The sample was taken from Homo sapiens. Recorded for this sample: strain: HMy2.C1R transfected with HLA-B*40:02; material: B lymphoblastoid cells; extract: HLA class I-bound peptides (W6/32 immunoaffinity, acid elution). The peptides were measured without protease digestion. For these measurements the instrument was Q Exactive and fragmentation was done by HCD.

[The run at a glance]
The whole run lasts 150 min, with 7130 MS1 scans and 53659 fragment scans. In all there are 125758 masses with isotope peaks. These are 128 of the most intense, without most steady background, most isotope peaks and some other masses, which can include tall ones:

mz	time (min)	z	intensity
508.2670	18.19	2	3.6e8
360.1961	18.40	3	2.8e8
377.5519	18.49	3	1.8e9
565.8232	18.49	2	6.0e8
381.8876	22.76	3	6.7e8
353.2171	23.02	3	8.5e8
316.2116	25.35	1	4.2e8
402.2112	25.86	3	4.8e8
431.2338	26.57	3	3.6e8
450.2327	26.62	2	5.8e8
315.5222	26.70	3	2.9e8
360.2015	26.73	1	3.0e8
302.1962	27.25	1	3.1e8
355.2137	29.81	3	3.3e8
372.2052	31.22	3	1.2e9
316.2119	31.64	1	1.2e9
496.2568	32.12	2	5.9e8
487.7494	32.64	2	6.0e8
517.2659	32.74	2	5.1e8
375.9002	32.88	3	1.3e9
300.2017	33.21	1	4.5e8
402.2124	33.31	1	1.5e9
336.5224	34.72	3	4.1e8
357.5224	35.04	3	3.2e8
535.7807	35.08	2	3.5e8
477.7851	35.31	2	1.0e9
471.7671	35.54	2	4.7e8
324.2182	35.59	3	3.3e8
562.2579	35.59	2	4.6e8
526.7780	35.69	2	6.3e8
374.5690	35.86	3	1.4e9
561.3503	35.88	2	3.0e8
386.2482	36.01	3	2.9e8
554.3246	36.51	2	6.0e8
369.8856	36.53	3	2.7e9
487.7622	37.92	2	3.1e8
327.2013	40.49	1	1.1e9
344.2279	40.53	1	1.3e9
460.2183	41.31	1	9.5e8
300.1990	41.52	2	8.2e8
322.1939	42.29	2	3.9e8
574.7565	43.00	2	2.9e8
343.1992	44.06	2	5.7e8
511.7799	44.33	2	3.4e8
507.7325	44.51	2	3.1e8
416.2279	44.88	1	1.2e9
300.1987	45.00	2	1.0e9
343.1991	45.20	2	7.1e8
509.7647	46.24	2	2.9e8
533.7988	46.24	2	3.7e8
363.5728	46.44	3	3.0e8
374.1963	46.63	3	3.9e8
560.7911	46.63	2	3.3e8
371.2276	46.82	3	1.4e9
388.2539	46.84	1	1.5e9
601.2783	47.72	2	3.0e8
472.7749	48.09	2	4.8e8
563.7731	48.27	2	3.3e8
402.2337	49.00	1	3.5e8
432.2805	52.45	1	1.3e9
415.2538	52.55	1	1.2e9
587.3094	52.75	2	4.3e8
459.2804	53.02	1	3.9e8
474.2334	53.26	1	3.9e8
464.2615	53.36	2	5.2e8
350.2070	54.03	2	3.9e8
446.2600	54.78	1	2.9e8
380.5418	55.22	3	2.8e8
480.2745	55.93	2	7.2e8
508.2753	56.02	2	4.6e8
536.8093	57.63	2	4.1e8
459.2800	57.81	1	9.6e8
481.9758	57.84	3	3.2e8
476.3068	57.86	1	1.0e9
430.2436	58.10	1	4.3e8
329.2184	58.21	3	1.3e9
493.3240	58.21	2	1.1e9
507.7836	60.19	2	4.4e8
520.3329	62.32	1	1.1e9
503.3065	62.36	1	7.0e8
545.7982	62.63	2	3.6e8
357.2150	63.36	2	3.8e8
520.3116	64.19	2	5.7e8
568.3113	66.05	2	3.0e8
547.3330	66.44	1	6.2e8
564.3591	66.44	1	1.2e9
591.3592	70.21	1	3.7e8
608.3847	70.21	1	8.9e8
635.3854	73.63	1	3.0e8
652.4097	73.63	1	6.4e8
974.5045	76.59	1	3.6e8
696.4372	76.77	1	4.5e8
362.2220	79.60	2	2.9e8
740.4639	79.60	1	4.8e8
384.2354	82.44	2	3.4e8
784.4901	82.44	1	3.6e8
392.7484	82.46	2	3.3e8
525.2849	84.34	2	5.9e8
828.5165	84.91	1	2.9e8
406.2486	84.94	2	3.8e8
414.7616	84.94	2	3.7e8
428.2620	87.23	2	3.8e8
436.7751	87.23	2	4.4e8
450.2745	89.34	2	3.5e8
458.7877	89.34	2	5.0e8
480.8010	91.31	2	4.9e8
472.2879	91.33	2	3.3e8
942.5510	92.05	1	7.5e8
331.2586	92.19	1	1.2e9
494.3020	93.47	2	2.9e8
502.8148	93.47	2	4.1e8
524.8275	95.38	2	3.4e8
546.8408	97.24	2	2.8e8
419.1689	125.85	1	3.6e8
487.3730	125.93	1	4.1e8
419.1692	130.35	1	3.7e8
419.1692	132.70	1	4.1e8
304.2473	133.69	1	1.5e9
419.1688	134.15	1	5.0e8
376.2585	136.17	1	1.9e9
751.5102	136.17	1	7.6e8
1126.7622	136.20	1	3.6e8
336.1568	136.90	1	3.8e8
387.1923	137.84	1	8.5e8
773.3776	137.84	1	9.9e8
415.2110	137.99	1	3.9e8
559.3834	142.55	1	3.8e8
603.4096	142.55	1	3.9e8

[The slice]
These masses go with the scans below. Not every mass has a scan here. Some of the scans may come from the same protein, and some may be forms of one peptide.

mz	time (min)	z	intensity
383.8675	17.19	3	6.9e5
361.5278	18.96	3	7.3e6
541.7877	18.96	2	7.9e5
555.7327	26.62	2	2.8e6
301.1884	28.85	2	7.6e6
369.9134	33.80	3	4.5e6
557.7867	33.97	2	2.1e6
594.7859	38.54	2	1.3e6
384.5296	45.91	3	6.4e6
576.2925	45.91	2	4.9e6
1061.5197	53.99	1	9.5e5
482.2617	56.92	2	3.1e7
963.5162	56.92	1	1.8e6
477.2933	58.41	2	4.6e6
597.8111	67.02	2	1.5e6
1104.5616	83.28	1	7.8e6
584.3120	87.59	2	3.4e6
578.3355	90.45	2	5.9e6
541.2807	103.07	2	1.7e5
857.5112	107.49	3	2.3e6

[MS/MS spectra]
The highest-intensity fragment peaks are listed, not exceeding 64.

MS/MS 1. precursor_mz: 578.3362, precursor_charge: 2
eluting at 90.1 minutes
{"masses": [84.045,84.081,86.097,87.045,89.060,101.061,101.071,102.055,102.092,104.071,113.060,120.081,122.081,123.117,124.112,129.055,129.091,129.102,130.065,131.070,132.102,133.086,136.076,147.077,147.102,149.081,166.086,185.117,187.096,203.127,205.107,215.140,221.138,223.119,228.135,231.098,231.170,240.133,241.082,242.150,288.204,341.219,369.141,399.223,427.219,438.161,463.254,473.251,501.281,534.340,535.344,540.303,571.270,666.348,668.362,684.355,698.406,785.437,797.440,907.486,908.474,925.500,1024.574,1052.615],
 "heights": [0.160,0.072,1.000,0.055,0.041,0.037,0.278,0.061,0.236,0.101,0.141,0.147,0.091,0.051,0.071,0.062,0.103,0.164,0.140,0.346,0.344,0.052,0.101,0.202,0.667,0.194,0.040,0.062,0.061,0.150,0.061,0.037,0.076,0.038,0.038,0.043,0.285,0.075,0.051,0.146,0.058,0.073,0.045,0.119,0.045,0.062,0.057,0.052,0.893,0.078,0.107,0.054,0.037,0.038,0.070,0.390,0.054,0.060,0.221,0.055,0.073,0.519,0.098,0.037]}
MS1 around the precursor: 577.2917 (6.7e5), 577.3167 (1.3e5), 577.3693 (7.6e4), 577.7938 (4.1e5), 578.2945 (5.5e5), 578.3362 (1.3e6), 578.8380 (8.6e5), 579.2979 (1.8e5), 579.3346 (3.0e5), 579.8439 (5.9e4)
Top candidate: KEPESILQVL, 0.99
What each peak is:
* 132.102 = y1
* 231.170 = y2
* 571.270 = b5
* 684.355 = b6
* 797.440 = b7
* 399.223 = b7^2
* 925.500 = b8
* 463.254 = b8^2
* 1024.574 = b9
* 341.219 = y3-H2O
* 240.133 = b2-H2O
* 666.348 = b6-H2O
* 907.486 = b8-H2O
* 908.474 = b8-NH3
* 427.219 = int PESI
* 540.303 = int PESIL
* 668.362 = int PESILQ
* 84.045 = immonium E-H2O
* 84.081 = immonium K-NH3
* 86.097 = immonium L/I
* 101.071 = immonium Q
* 102.055 = immonium E

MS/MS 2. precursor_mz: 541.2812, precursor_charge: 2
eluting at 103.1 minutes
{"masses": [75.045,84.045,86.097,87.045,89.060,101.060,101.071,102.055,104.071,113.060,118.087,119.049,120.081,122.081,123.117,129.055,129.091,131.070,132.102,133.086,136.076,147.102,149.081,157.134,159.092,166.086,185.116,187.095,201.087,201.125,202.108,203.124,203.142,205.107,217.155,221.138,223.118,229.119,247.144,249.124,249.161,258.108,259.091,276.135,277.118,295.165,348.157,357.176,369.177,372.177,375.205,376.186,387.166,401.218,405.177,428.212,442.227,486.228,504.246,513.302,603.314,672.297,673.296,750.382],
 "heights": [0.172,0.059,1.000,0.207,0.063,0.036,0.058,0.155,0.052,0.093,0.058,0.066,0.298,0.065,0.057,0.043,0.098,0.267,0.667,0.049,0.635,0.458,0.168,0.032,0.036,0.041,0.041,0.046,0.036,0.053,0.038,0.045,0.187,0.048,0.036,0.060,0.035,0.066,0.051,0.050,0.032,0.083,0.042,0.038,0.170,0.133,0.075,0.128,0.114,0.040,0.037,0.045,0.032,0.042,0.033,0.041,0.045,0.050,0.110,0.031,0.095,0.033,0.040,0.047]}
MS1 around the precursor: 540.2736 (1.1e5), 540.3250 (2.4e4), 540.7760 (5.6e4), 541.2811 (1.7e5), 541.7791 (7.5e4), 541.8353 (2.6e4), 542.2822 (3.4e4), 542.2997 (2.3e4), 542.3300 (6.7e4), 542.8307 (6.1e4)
Top candidate: VEQFVFEAL, 0.99
What each peak is:
* 132.102 = y1
* 203.142 = y2
* 229.119 = b2
* 357.176 = b3
* 504.246 = b4
* 603.314 = b5
* 750.382 = b6
* 201.125 = a2
* 348.157 = int FEA
* 375.205 = int QFV
* 376.186 = int VFE
* 387.166 = int EQF-H2O
* 405.177 = int EQF
* 84.045 = immonium E-H2O
* 86.097 = immonium L/I
* 101.071 = immonium Q
* 102.055 = immonium E
* 120.081 = immonium F

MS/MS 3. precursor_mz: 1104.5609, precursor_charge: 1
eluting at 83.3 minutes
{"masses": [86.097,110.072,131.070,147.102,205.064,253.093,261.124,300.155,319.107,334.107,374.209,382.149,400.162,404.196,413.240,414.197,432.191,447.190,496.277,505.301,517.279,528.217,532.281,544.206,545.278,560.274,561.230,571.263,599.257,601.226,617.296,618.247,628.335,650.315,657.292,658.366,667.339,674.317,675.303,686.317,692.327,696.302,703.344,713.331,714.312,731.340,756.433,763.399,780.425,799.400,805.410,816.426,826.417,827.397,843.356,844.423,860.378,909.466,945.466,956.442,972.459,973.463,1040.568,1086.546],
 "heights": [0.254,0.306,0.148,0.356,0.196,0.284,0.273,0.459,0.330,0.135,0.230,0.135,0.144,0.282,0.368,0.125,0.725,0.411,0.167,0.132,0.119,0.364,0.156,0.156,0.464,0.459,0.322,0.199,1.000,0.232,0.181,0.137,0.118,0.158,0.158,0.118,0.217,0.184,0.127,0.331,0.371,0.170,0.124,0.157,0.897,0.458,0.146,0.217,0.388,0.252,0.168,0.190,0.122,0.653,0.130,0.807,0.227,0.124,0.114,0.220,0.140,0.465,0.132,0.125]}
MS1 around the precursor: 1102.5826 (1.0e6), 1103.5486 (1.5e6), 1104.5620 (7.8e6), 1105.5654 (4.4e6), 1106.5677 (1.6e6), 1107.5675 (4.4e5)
Top candidate: GEIIM[+15.9949]GNIEL, 0.99
What each peak is:
* 692.327 = y6
* 805.410 = y7
* 300.155 = b3
* 413.240 = b4
* 560.274 = b5
* 617.296 = b6
* 731.340 = b7
* 844.423 = b8
* 973.463 = b9
* 674.317 = y6-H2O
* 675.303 = y6-NH3
* 496.277 = b5-CH4SO
* 667.339 = b7-CH4SO
* 713.331 = b7-H2O
* 714.312 = b7-NH3
* 780.425 = b8-CH4SO
* 826.417 = b8-H2O
* 827.397 = b8-NH3
* 909.466 = b9-CH4SO
* 956.442 = b9-NH3
* 532.281 = a5
* 703.344 = a7
* 816.426 = a8
* 945.466 = a9
* 1040.568 = precursor-CH4SO
* 1086.546 = precursor-H2O
* 319.107 = int M[+15.9949]GN
* 374.209 = int IIM[+15.9949]
* 414.197 = int GNIE
* 432.191 = int IM[+15.9949]GN
* 86.097 = immonium L/I
Likely also present: HDFQAPYLL/1 at m/z 1103.55, with b2 253.093, b3 400.162, y4 505.301, b4 528.217, b5 599.257, b8 972.459

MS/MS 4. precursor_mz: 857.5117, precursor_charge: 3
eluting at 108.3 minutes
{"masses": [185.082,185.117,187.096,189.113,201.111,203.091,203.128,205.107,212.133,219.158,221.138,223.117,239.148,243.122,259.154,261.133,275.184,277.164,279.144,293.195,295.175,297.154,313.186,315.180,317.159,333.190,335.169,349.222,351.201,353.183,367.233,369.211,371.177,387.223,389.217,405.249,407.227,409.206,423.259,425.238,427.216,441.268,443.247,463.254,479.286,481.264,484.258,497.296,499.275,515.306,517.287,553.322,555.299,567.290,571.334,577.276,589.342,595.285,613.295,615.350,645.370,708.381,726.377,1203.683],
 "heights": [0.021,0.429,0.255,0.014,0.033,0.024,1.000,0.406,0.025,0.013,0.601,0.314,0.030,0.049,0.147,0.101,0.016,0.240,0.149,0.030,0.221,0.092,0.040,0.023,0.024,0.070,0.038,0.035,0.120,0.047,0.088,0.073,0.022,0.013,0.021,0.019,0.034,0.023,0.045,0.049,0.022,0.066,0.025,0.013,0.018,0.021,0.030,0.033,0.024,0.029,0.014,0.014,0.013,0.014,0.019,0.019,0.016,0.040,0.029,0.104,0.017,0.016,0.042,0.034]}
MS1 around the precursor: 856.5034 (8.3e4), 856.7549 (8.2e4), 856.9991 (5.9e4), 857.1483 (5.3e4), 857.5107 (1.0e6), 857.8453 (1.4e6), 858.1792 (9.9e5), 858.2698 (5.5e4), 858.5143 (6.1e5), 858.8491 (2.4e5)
Top candidate: unidentified

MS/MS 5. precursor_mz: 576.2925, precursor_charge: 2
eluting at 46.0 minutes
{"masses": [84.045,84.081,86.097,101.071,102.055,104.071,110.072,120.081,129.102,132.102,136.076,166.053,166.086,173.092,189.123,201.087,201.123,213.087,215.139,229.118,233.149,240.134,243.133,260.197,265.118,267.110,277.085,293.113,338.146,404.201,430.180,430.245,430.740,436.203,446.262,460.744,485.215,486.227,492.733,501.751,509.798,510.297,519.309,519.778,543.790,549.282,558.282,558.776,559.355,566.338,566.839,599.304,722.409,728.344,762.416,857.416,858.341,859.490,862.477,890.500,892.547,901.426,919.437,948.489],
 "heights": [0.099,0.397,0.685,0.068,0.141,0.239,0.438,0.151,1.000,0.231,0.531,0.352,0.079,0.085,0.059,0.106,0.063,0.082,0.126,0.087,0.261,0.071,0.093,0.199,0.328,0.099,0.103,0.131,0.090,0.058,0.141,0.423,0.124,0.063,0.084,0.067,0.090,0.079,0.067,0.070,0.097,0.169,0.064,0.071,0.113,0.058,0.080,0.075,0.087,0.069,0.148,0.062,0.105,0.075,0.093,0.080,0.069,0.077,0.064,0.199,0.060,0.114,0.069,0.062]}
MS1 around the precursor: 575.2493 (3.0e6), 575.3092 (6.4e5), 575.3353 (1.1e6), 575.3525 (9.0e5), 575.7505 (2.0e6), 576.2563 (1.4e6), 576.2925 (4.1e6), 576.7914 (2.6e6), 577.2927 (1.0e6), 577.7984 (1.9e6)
Top candidate: YEHYIKEGL, 0.95
What each peak is:
* 132.102 = y1
* 189.123 = y2
* 446.262 = y4
* 722.409 = y6
* 430.245 = y7^2
* 293.113 = b2
* 430.180 = b3
* 265.118 = a2
* 84.045 = immonium E-H2O
* 84.081 = immonium K-NH3
* 86.097 = immonium L/I
* 102.055 = immonium E
* 110.072 = immonium H
* 136.076 = immonium Y

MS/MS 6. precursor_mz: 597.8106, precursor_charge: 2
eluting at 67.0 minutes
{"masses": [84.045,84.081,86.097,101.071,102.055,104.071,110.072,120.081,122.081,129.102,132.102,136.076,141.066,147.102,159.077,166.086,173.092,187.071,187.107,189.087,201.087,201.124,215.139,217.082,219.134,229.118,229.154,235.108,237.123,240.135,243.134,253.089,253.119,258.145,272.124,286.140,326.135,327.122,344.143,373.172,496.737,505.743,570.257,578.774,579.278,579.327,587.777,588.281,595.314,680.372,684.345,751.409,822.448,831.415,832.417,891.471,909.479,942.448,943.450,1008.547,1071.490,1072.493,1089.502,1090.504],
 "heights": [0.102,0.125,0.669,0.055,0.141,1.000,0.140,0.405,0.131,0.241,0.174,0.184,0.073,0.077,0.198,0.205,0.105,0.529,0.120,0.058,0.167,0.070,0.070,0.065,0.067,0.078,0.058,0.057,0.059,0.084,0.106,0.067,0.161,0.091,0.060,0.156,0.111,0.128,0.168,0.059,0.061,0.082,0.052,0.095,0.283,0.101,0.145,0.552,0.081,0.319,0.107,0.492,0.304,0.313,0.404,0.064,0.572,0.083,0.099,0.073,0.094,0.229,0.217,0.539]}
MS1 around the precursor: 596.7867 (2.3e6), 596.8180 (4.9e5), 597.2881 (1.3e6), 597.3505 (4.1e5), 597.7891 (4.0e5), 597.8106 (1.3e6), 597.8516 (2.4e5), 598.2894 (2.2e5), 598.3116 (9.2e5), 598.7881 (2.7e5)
Top candidate: GEVSAATGRFSL, 0.99
What each peak is:
* 132.102 = y1
* 219.134 = y2
* 579.327 = y5
* 680.372 = y6
* 751.409 = y7
* 822.448 = y8
* 909.479 = y9
* 1008.547 = y10
* 187.071 = b2
* 286.140 = b3
* 373.172 = b4
* 201.124 = y2-H2O
* 891.471 = y9-H2O
* 159.077 = a2
* 258.145 = a3
* 84.045 = immonium E-H2O
* 86.097 = immonium L/I
* 102.055 = immonium E
* 120.081 = immonium F

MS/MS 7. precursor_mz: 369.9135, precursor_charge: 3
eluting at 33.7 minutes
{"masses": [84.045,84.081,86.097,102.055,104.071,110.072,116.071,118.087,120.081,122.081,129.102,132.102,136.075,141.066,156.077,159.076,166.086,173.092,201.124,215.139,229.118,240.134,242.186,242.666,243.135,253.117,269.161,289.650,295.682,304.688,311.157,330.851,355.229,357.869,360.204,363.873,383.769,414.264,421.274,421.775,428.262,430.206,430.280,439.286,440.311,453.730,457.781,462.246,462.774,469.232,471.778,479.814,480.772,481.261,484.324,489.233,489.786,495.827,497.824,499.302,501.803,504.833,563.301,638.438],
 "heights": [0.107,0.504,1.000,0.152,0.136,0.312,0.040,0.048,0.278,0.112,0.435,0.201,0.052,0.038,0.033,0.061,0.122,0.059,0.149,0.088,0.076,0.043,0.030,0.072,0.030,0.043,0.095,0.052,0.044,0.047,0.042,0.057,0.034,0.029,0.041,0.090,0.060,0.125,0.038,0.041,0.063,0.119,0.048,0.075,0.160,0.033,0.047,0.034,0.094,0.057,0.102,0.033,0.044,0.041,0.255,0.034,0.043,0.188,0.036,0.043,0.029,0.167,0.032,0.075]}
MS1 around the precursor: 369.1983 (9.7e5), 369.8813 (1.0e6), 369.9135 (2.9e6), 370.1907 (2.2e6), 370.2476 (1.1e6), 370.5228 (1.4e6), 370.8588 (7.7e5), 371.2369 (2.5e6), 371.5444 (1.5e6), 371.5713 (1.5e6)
Top candidate: VELKKLKHL, 0.99
What each peak is:
* 132.102 = y1
* 269.161 = y2
* 638.438 = y5
* 383.769 = y6^2
* 440.311 = y7^2
* 504.833 = y8^2
* 229.118 = b2
* 495.827 = y8-H2O^2
* 479.814 = b8-H2O^2
* 201.124 = a2
* 84.045 = immonium E-H2O
* 84.081 = immonium K-NH3
* 86.097 = immonium L/I
* 102.055 = immonium E
* 110.072 = immonium H

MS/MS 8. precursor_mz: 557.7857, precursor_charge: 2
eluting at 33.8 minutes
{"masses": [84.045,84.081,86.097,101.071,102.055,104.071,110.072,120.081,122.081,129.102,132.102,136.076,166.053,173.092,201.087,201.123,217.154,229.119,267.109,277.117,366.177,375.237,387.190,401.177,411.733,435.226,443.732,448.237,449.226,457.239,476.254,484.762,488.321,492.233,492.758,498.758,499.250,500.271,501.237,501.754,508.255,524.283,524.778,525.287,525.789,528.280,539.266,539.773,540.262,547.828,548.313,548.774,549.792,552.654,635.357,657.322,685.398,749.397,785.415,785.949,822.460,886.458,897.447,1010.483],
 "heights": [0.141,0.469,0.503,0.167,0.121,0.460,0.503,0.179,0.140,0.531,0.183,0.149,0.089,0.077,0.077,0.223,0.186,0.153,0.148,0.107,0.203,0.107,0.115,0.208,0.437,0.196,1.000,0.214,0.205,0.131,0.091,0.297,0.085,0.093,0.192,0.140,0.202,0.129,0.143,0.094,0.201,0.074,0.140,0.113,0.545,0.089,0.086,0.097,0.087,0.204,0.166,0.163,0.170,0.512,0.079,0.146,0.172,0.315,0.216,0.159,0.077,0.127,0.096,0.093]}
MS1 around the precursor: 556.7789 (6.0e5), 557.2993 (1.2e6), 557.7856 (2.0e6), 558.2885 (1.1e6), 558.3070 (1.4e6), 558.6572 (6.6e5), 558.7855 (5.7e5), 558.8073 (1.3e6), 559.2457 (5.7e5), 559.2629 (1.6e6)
Top candidate: VEHNM[+15.9949]ISRL, 0.99
What each peak is:
* 132.102 = y1
* 375.237 = y3
* 488.321 = y4
* 635.357 = y5
* 749.397 = y6
* 886.458 = y7
* 443.732 = y7^2
* 508.255 = y8^2
* 229.119 = b2
* 366.177 = b3
* 492.233 = b8^2
* 685.398 = y6-CH4SO
* 822.460 = y7-CH4SO
* 411.733 = y7-CH4SO^2
* 435.226 = y7-NH3^2
* 476.254 = y8-CH4SO^2
* 499.250 = y8-H2O^2
* 201.123 = a2
* 525.789 = precursor-CH4SO^2
* 548.774 = precursor-H2O^2
* 84.045 = immonium E-H2O
* 86.097 = immonium L/I
* 102.055 = immonium E
* 110.072 = immonium H

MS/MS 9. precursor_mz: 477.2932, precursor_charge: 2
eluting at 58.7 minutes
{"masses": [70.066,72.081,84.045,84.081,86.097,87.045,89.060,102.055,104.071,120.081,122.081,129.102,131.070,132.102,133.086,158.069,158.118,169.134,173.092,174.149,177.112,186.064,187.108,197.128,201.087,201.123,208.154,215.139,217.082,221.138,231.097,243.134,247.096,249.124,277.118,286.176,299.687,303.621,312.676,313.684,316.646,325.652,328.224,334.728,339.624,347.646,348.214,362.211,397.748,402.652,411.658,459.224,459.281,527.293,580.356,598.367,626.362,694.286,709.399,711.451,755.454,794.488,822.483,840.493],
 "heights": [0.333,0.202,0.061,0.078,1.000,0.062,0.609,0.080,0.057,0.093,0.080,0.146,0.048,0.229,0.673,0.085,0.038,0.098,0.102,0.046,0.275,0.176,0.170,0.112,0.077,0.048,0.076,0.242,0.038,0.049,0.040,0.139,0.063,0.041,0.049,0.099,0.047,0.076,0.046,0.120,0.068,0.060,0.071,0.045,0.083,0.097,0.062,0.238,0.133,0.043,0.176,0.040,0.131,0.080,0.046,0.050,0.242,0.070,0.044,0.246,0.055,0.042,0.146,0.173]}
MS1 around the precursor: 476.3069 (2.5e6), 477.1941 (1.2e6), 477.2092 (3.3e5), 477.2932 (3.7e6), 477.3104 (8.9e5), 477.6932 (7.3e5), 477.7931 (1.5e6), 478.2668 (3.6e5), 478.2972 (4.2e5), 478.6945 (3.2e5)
Top candidate: IEQRVPVL, 0.98
What each peak is:
* 132.102 = y1
* 328.224 = y3
* 711.451 = y6
* 840.493 = y7
* 243.134 = b2
* 527.293 = b4
* 626.362 = b5
* 313.684 = b5^2
* 362.211 = b6^2
* 822.483 = b7
* 215.139 = a2
* 598.367 = a5
* 794.488 = a7
* 169.134 = int VP-CO
* 197.128 = int VP
* 70.066 = immonium P
* 72.081 = immonium V
* 84.045 = immonium E-H2O
* 86.097 = immonium L/I
* 102.055 = immonium E

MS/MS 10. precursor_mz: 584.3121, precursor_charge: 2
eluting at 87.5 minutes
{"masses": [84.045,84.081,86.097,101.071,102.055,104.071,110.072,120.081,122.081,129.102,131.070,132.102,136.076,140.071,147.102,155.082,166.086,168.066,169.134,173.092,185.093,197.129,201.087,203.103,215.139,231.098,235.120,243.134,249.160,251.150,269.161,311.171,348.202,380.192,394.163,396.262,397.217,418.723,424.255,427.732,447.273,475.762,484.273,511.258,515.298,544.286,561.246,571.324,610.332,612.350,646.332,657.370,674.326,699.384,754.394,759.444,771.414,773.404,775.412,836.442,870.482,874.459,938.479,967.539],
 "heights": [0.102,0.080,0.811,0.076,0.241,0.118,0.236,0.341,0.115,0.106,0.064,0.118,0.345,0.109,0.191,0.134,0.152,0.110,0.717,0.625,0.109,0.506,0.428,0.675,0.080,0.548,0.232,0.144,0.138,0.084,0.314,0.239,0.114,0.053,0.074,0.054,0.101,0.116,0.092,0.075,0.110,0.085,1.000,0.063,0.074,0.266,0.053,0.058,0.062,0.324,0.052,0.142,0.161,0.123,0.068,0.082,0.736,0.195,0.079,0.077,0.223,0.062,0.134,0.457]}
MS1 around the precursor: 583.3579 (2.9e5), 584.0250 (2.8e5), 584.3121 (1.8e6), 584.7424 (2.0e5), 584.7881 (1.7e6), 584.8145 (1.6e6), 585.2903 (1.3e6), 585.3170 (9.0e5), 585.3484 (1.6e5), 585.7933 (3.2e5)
Top candidate: AEPVNLFQHL, 0.99
What each peak is:
* 132.102 = y1
* 269.161 = y2
* 397.217 = y3
* 544.286 = y4
* 657.370 = y5
* 870.482 = y7
* 967.539 = y8
* 484.273 = y8^2
* 201.087 = b2
* 511.258 = b5
* 771.414 = b7
* 251.150 = y2-H2O
* 380.192 = y3-NH3
* 754.394 = y6-NH3
* 475.762 = y8-NH3^2
* 173.092 = a2
* 169.134 = int PV-CO
* 197.129 = int PV
* 311.171 = int PVN
* 424.255 = int PVNL
* 571.324 = int PVNLF
* 699.384 = int PVNLFQ
* 84.045 = immonium E-H2O
* 86.097 = immonium L/I
* 101.071 = immonium Q
* 102.055 = immonium E
* 110.072 = immonium H
* 120.081 = immonium F

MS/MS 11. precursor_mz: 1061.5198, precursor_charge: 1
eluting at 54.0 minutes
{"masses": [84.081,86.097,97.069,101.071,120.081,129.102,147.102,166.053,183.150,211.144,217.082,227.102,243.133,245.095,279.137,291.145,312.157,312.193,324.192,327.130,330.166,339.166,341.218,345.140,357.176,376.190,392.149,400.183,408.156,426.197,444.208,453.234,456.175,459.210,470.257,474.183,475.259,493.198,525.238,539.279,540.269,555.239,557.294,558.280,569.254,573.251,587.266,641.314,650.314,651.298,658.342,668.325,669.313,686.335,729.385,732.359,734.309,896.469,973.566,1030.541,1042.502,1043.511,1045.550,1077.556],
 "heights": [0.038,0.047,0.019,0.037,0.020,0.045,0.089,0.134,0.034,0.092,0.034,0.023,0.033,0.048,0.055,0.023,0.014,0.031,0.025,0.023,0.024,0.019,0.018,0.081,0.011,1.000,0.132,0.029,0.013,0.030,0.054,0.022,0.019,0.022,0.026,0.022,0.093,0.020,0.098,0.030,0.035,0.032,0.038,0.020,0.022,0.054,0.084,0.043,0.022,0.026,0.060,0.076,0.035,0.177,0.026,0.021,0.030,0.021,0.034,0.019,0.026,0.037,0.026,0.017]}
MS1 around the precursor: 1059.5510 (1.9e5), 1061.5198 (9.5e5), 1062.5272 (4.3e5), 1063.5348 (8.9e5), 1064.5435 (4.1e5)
Top candidate: LESEQVPLM[+15.9949], 0.99
What each peak is:
* 166.053 = y1
* 279.137 = y2
* 376.190 = y3
* 475.259 = y4
* 732.359 = y6
* 243.133 = b2
* 330.166 = b3
* 459.210 = b4
* 587.266 = b5
* 686.335 = b6
* 896.469 = b8
* 312.193 = y3-CH4SO
* 569.254 = b5-H2O
* 668.325 = b6-H2O
* 669.313 = b6-NH3
* 658.342 = a6
* 1043.511 = precursor-H2O
* 183.150 = int PL-CO
* 211.144 = int PL
* 217.082 = int ES
* 327.130 = int SEQ-H2O
* 339.166 = int EQV-H2O
* 345.140 = int SEQ
* 357.176 = int EQV
* 444.208 = int SEQV
* 474.183 = int ESEQ
* 86.097 = immonium L/I
* 101.071 = immonium Q

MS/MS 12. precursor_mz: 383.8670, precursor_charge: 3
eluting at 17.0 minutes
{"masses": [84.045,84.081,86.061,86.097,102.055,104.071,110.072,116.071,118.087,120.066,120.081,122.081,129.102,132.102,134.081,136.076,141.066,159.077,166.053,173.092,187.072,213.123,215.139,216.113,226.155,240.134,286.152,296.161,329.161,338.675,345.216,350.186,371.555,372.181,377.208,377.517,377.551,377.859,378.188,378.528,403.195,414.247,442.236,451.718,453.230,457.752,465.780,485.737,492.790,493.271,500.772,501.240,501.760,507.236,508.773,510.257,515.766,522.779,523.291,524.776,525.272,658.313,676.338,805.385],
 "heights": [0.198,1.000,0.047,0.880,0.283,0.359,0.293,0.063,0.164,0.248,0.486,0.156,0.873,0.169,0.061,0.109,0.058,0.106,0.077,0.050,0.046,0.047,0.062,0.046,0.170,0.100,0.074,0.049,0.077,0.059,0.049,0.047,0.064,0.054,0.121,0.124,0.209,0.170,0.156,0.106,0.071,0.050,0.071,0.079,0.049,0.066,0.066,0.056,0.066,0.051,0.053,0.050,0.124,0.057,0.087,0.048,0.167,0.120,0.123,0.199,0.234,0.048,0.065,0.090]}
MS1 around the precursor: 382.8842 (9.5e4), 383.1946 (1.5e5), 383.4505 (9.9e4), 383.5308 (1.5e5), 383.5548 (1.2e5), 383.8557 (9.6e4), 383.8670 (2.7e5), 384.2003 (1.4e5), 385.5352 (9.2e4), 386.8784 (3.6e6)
Top candidate: FERKDEPKT, 0.95
What each peak is:
* 120.066 = y1
* 345.216 = y3
* 501.760 = y8^2
* 676.338 = b5
* 338.675 = b5^2
* 805.385 = b6
* 403.195 = b6^2
* 451.718 = b7^2
* 515.766 = b8^2
* 102.055 = y1-H2O
* 116.071 = y2-NH3^2
* 350.186 = y6-H2O^2
* 377.859 = precursor-H2O^3
* 378.188 = precursor-NH3^3
* 414.247 = int ERK
* 84.045 = immonium E-H2O
* 84.081 = immonium K-NH3
* 120.081 = immonium F

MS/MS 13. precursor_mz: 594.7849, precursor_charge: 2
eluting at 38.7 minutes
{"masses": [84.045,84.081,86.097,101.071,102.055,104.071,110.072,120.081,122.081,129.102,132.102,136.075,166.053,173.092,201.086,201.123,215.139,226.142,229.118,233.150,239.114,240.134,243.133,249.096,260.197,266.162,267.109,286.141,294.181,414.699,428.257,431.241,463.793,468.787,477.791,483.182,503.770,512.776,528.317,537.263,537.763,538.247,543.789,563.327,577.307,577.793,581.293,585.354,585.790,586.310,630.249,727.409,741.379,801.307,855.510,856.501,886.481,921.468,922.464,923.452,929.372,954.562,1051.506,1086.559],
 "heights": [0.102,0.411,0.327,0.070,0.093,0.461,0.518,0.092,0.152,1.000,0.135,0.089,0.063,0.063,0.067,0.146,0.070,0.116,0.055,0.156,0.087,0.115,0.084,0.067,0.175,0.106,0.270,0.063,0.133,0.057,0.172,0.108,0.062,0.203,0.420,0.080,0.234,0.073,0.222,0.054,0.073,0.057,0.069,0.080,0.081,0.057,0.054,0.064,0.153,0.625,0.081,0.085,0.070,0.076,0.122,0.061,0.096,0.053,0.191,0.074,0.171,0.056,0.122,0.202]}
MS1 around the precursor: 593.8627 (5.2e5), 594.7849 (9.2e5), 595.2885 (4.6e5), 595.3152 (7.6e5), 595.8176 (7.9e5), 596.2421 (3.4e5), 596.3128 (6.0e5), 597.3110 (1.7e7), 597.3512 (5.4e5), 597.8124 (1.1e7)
Top candidate: HETDFNGQKL, 0.99
What each peak is:
* 132.102 = y1
* 260.197 = y2
* 922.464 = y8
* 1051.506 = y9
* 267.109 = b2
* 483.182 = b4
* 630.249 = b5
* 801.307 = b7
* 929.372 = b8
* 249.096 = b2-H2O
* 239.114 = a2
* 84.045 = immonium E-H2O
* 84.081 = immonium K-NH3
* 86.097 = immonium L/I
* 101.071 = immonium Q
* 102.055 = immonium E
* 110.072 = immonium H
* 120.081 = immonium F

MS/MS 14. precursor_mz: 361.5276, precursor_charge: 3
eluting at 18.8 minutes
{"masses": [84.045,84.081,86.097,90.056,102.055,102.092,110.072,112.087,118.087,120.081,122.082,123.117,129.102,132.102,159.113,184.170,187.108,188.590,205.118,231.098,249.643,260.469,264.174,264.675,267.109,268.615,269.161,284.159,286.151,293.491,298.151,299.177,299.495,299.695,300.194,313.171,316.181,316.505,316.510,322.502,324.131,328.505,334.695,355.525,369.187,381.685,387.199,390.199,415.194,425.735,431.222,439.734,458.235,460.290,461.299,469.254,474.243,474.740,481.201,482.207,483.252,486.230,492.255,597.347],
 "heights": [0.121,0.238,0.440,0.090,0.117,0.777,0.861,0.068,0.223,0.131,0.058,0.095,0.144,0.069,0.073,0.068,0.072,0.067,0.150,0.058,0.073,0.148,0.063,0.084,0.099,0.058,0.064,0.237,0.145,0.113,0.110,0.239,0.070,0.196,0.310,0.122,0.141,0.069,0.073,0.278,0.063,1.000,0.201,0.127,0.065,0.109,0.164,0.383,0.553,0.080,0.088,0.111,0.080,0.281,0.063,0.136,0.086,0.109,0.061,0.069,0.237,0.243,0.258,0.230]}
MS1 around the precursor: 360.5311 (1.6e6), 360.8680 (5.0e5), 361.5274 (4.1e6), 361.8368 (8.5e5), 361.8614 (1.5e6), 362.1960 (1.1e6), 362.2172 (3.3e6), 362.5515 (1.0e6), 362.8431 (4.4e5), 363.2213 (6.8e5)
Top candidate: REEAHRVSV, 0.99
What each peak is:
* 118.087 = y1
* 205.118 = y2
* 460.290 = y4
* 597.347 = y5
* 299.177 = y5^2
* 334.695 = y6^2
* 286.151 = b2
* 415.194 = b3
* 486.230 = b4
* 390.199 = b6^2
* 439.734 = b7^2
* 483.252 = b8^2
* 187.108 = y2-H2O
* 381.685 = b6-NH3^2
* 431.222 = b7-NH3^2
* 474.243 = b8-H2O^2
* 474.740 = b8-NH3^2
* 387.199 = a3
* 458.235 = a4
* 355.525 = precursor-H2O^3
* 84.045 = immonium E-H2O
* 102.055 = immonium E
* 110.072 = immonium H
* 112.087 = immonium R-NH3

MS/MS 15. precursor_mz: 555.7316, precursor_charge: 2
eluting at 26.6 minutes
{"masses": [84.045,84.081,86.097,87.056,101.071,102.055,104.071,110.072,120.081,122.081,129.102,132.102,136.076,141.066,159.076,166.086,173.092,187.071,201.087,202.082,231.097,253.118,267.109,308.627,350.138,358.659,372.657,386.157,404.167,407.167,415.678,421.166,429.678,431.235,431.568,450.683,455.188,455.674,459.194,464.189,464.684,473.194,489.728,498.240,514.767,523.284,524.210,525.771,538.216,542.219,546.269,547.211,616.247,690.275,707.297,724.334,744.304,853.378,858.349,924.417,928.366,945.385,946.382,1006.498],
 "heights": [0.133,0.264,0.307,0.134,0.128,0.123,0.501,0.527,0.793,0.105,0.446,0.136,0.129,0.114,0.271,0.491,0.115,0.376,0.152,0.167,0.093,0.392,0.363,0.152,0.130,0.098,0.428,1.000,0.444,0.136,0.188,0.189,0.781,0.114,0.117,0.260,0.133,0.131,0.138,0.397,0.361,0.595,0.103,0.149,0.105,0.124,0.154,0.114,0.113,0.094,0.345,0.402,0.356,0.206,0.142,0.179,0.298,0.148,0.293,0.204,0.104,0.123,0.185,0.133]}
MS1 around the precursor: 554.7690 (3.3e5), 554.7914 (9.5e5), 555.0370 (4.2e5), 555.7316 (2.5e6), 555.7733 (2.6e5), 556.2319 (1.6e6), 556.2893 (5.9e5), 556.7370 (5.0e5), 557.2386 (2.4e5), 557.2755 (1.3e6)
Top candidate: HEHPDQNSF, 0.99
What each peak is:
* 166.086 = y1
* 253.118 = y2
* 707.297 = y6
* 267.109 = b2
* 404.167 = b3
* 616.247 = b5
* 308.627 = b5^2
* 744.304 = b6
* 372.657 = b6^2
* 858.349 = b7
* 429.678 = b7^2
* 945.385 = b8
* 473.194 = b8^2
* 350.138 = y3-NH3
* 690.275 = y6-NH3
* 386.157 = b3-H2O
* 421.166 = b7-NH3^2
* 464.189 = b8-H2O^2
* 464.684 = b8-NH3^2
* 202.082 = int NS
* 455.188 = int PDQN
* 542.219 = int PDQNS
* 84.045 = immonium E-H2O
* 87.056 = immonium N
* 101.071 = immonium Q
* 102.055 = immonium E
* 110.072 = immonium H
* 120.081 = immonium F

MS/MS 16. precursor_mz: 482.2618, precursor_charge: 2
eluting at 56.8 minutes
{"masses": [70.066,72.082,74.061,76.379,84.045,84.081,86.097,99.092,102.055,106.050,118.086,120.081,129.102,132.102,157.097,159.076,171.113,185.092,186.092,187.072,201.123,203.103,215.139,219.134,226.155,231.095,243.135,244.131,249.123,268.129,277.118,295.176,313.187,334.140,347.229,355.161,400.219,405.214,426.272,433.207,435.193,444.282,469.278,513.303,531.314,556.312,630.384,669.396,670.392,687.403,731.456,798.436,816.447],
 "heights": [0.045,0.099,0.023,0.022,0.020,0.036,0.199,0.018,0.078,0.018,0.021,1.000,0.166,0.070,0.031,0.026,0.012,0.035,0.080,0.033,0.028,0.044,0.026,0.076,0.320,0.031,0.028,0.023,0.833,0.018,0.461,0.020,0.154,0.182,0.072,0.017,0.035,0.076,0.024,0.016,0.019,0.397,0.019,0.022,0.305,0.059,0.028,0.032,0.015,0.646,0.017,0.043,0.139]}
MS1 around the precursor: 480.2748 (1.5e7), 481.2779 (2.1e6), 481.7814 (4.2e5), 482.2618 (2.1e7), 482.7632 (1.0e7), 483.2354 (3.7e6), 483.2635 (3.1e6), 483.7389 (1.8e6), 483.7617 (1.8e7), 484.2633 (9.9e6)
Top candidate: FEGVSPKSL, 0.99
What each peak is:
* 132.102 = y1
* 219.134 = y2
* 347.229 = y3
* 444.282 = y4
* 531.314 = y5
* 630.384 = y6
* 687.403 = y7
* 816.447 = y8
* 277.118 = b2
* 334.140 = b3
* 433.207 = b4
* 201.123 = y2-H2O
* 426.272 = y4-H2O
* 513.303 = y5-H2O
* 669.396 = y7-H2O
* 798.436 = y8-H2O
* 249.123 = a2
* 405.214 = a4
* 129.102 = int GV-CO
* 157.097 = int GV
* 159.076 = int EG-CO
* 185.092 = int SP
* 187.072 = int EG
* 226.155 = int PK
* 244.131 = int GVS
* 295.176 = int SPK-H2O
* 313.187 = int SPK
* 400.219 = int SPKS
* 70.066 = immonium P
* 72.082 = immonium V
* 84.045 = immonium E-H2O
* 84.081 = immonium K-NH3
* 86.097 = immonium L/I
* 102.055 = immonium E
* 120.081 = immonium F

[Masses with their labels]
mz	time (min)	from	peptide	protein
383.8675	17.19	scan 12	FERKDEPKT	GIGYF2
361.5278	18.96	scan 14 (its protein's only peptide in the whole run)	REEAHRVSV	JADE1 (rests on one peptide)
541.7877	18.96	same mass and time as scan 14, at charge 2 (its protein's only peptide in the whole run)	REEAHRVSV	JADE1 (rests on one peptide)
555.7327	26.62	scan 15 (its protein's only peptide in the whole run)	HEHPDQNSF	DSE (or a close relative) (rests on one peptide)
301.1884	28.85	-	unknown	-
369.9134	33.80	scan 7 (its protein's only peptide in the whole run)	VELKKLKHL	BAG1 (rests on one peptide)
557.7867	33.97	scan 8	VEHNM[+15.9949]ISRL	SETX
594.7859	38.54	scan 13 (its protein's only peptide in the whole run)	HETDFNGQKL	RCAN3 (rests on one peptide)
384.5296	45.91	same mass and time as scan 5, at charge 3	YEHYIKEGL	DDX20
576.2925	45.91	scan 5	YEHYIKEGL	DDX20
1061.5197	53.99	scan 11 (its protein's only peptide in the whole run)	LESEQVPLM[+15.9949]	NUP37 (rests on one peptide)
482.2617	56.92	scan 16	FEGVSPKSL	PRKDC
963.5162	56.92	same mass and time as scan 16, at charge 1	FEGVSPKSL	PRKDC
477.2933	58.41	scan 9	IEQRVPVL	DDX20
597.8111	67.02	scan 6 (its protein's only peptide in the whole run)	GEVSAATGRFSL	CYP7B1 (rests on one peptide)
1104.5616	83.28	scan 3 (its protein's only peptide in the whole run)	GEIIM[+15.9949]GNIEL	DDX3X (or a close relative) (rests on one peptide)
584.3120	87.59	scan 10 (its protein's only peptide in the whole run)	AEPVNLFQHL	ITPRIPL1 (rests on one peptide)
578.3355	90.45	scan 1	KEPESILQVL	GOT1
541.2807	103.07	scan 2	VEQFVFEAL	PRKDC
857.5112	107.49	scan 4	unknown	-

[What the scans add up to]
- Scans 2 and 16: 2 peptides of DNA-dependent protein kinase catalytic subunit (PRKDC, P78527). These scans cover residues 683-691 and 1096-1104 of its 4128 residues.
- Scans 5 and 9: 2 peptides of Probable ATP-dependent RNA helicase DDX20 (DDX20, Q9UHI6). These scans cover residues 598-606 and 636-643 of its 824 residues.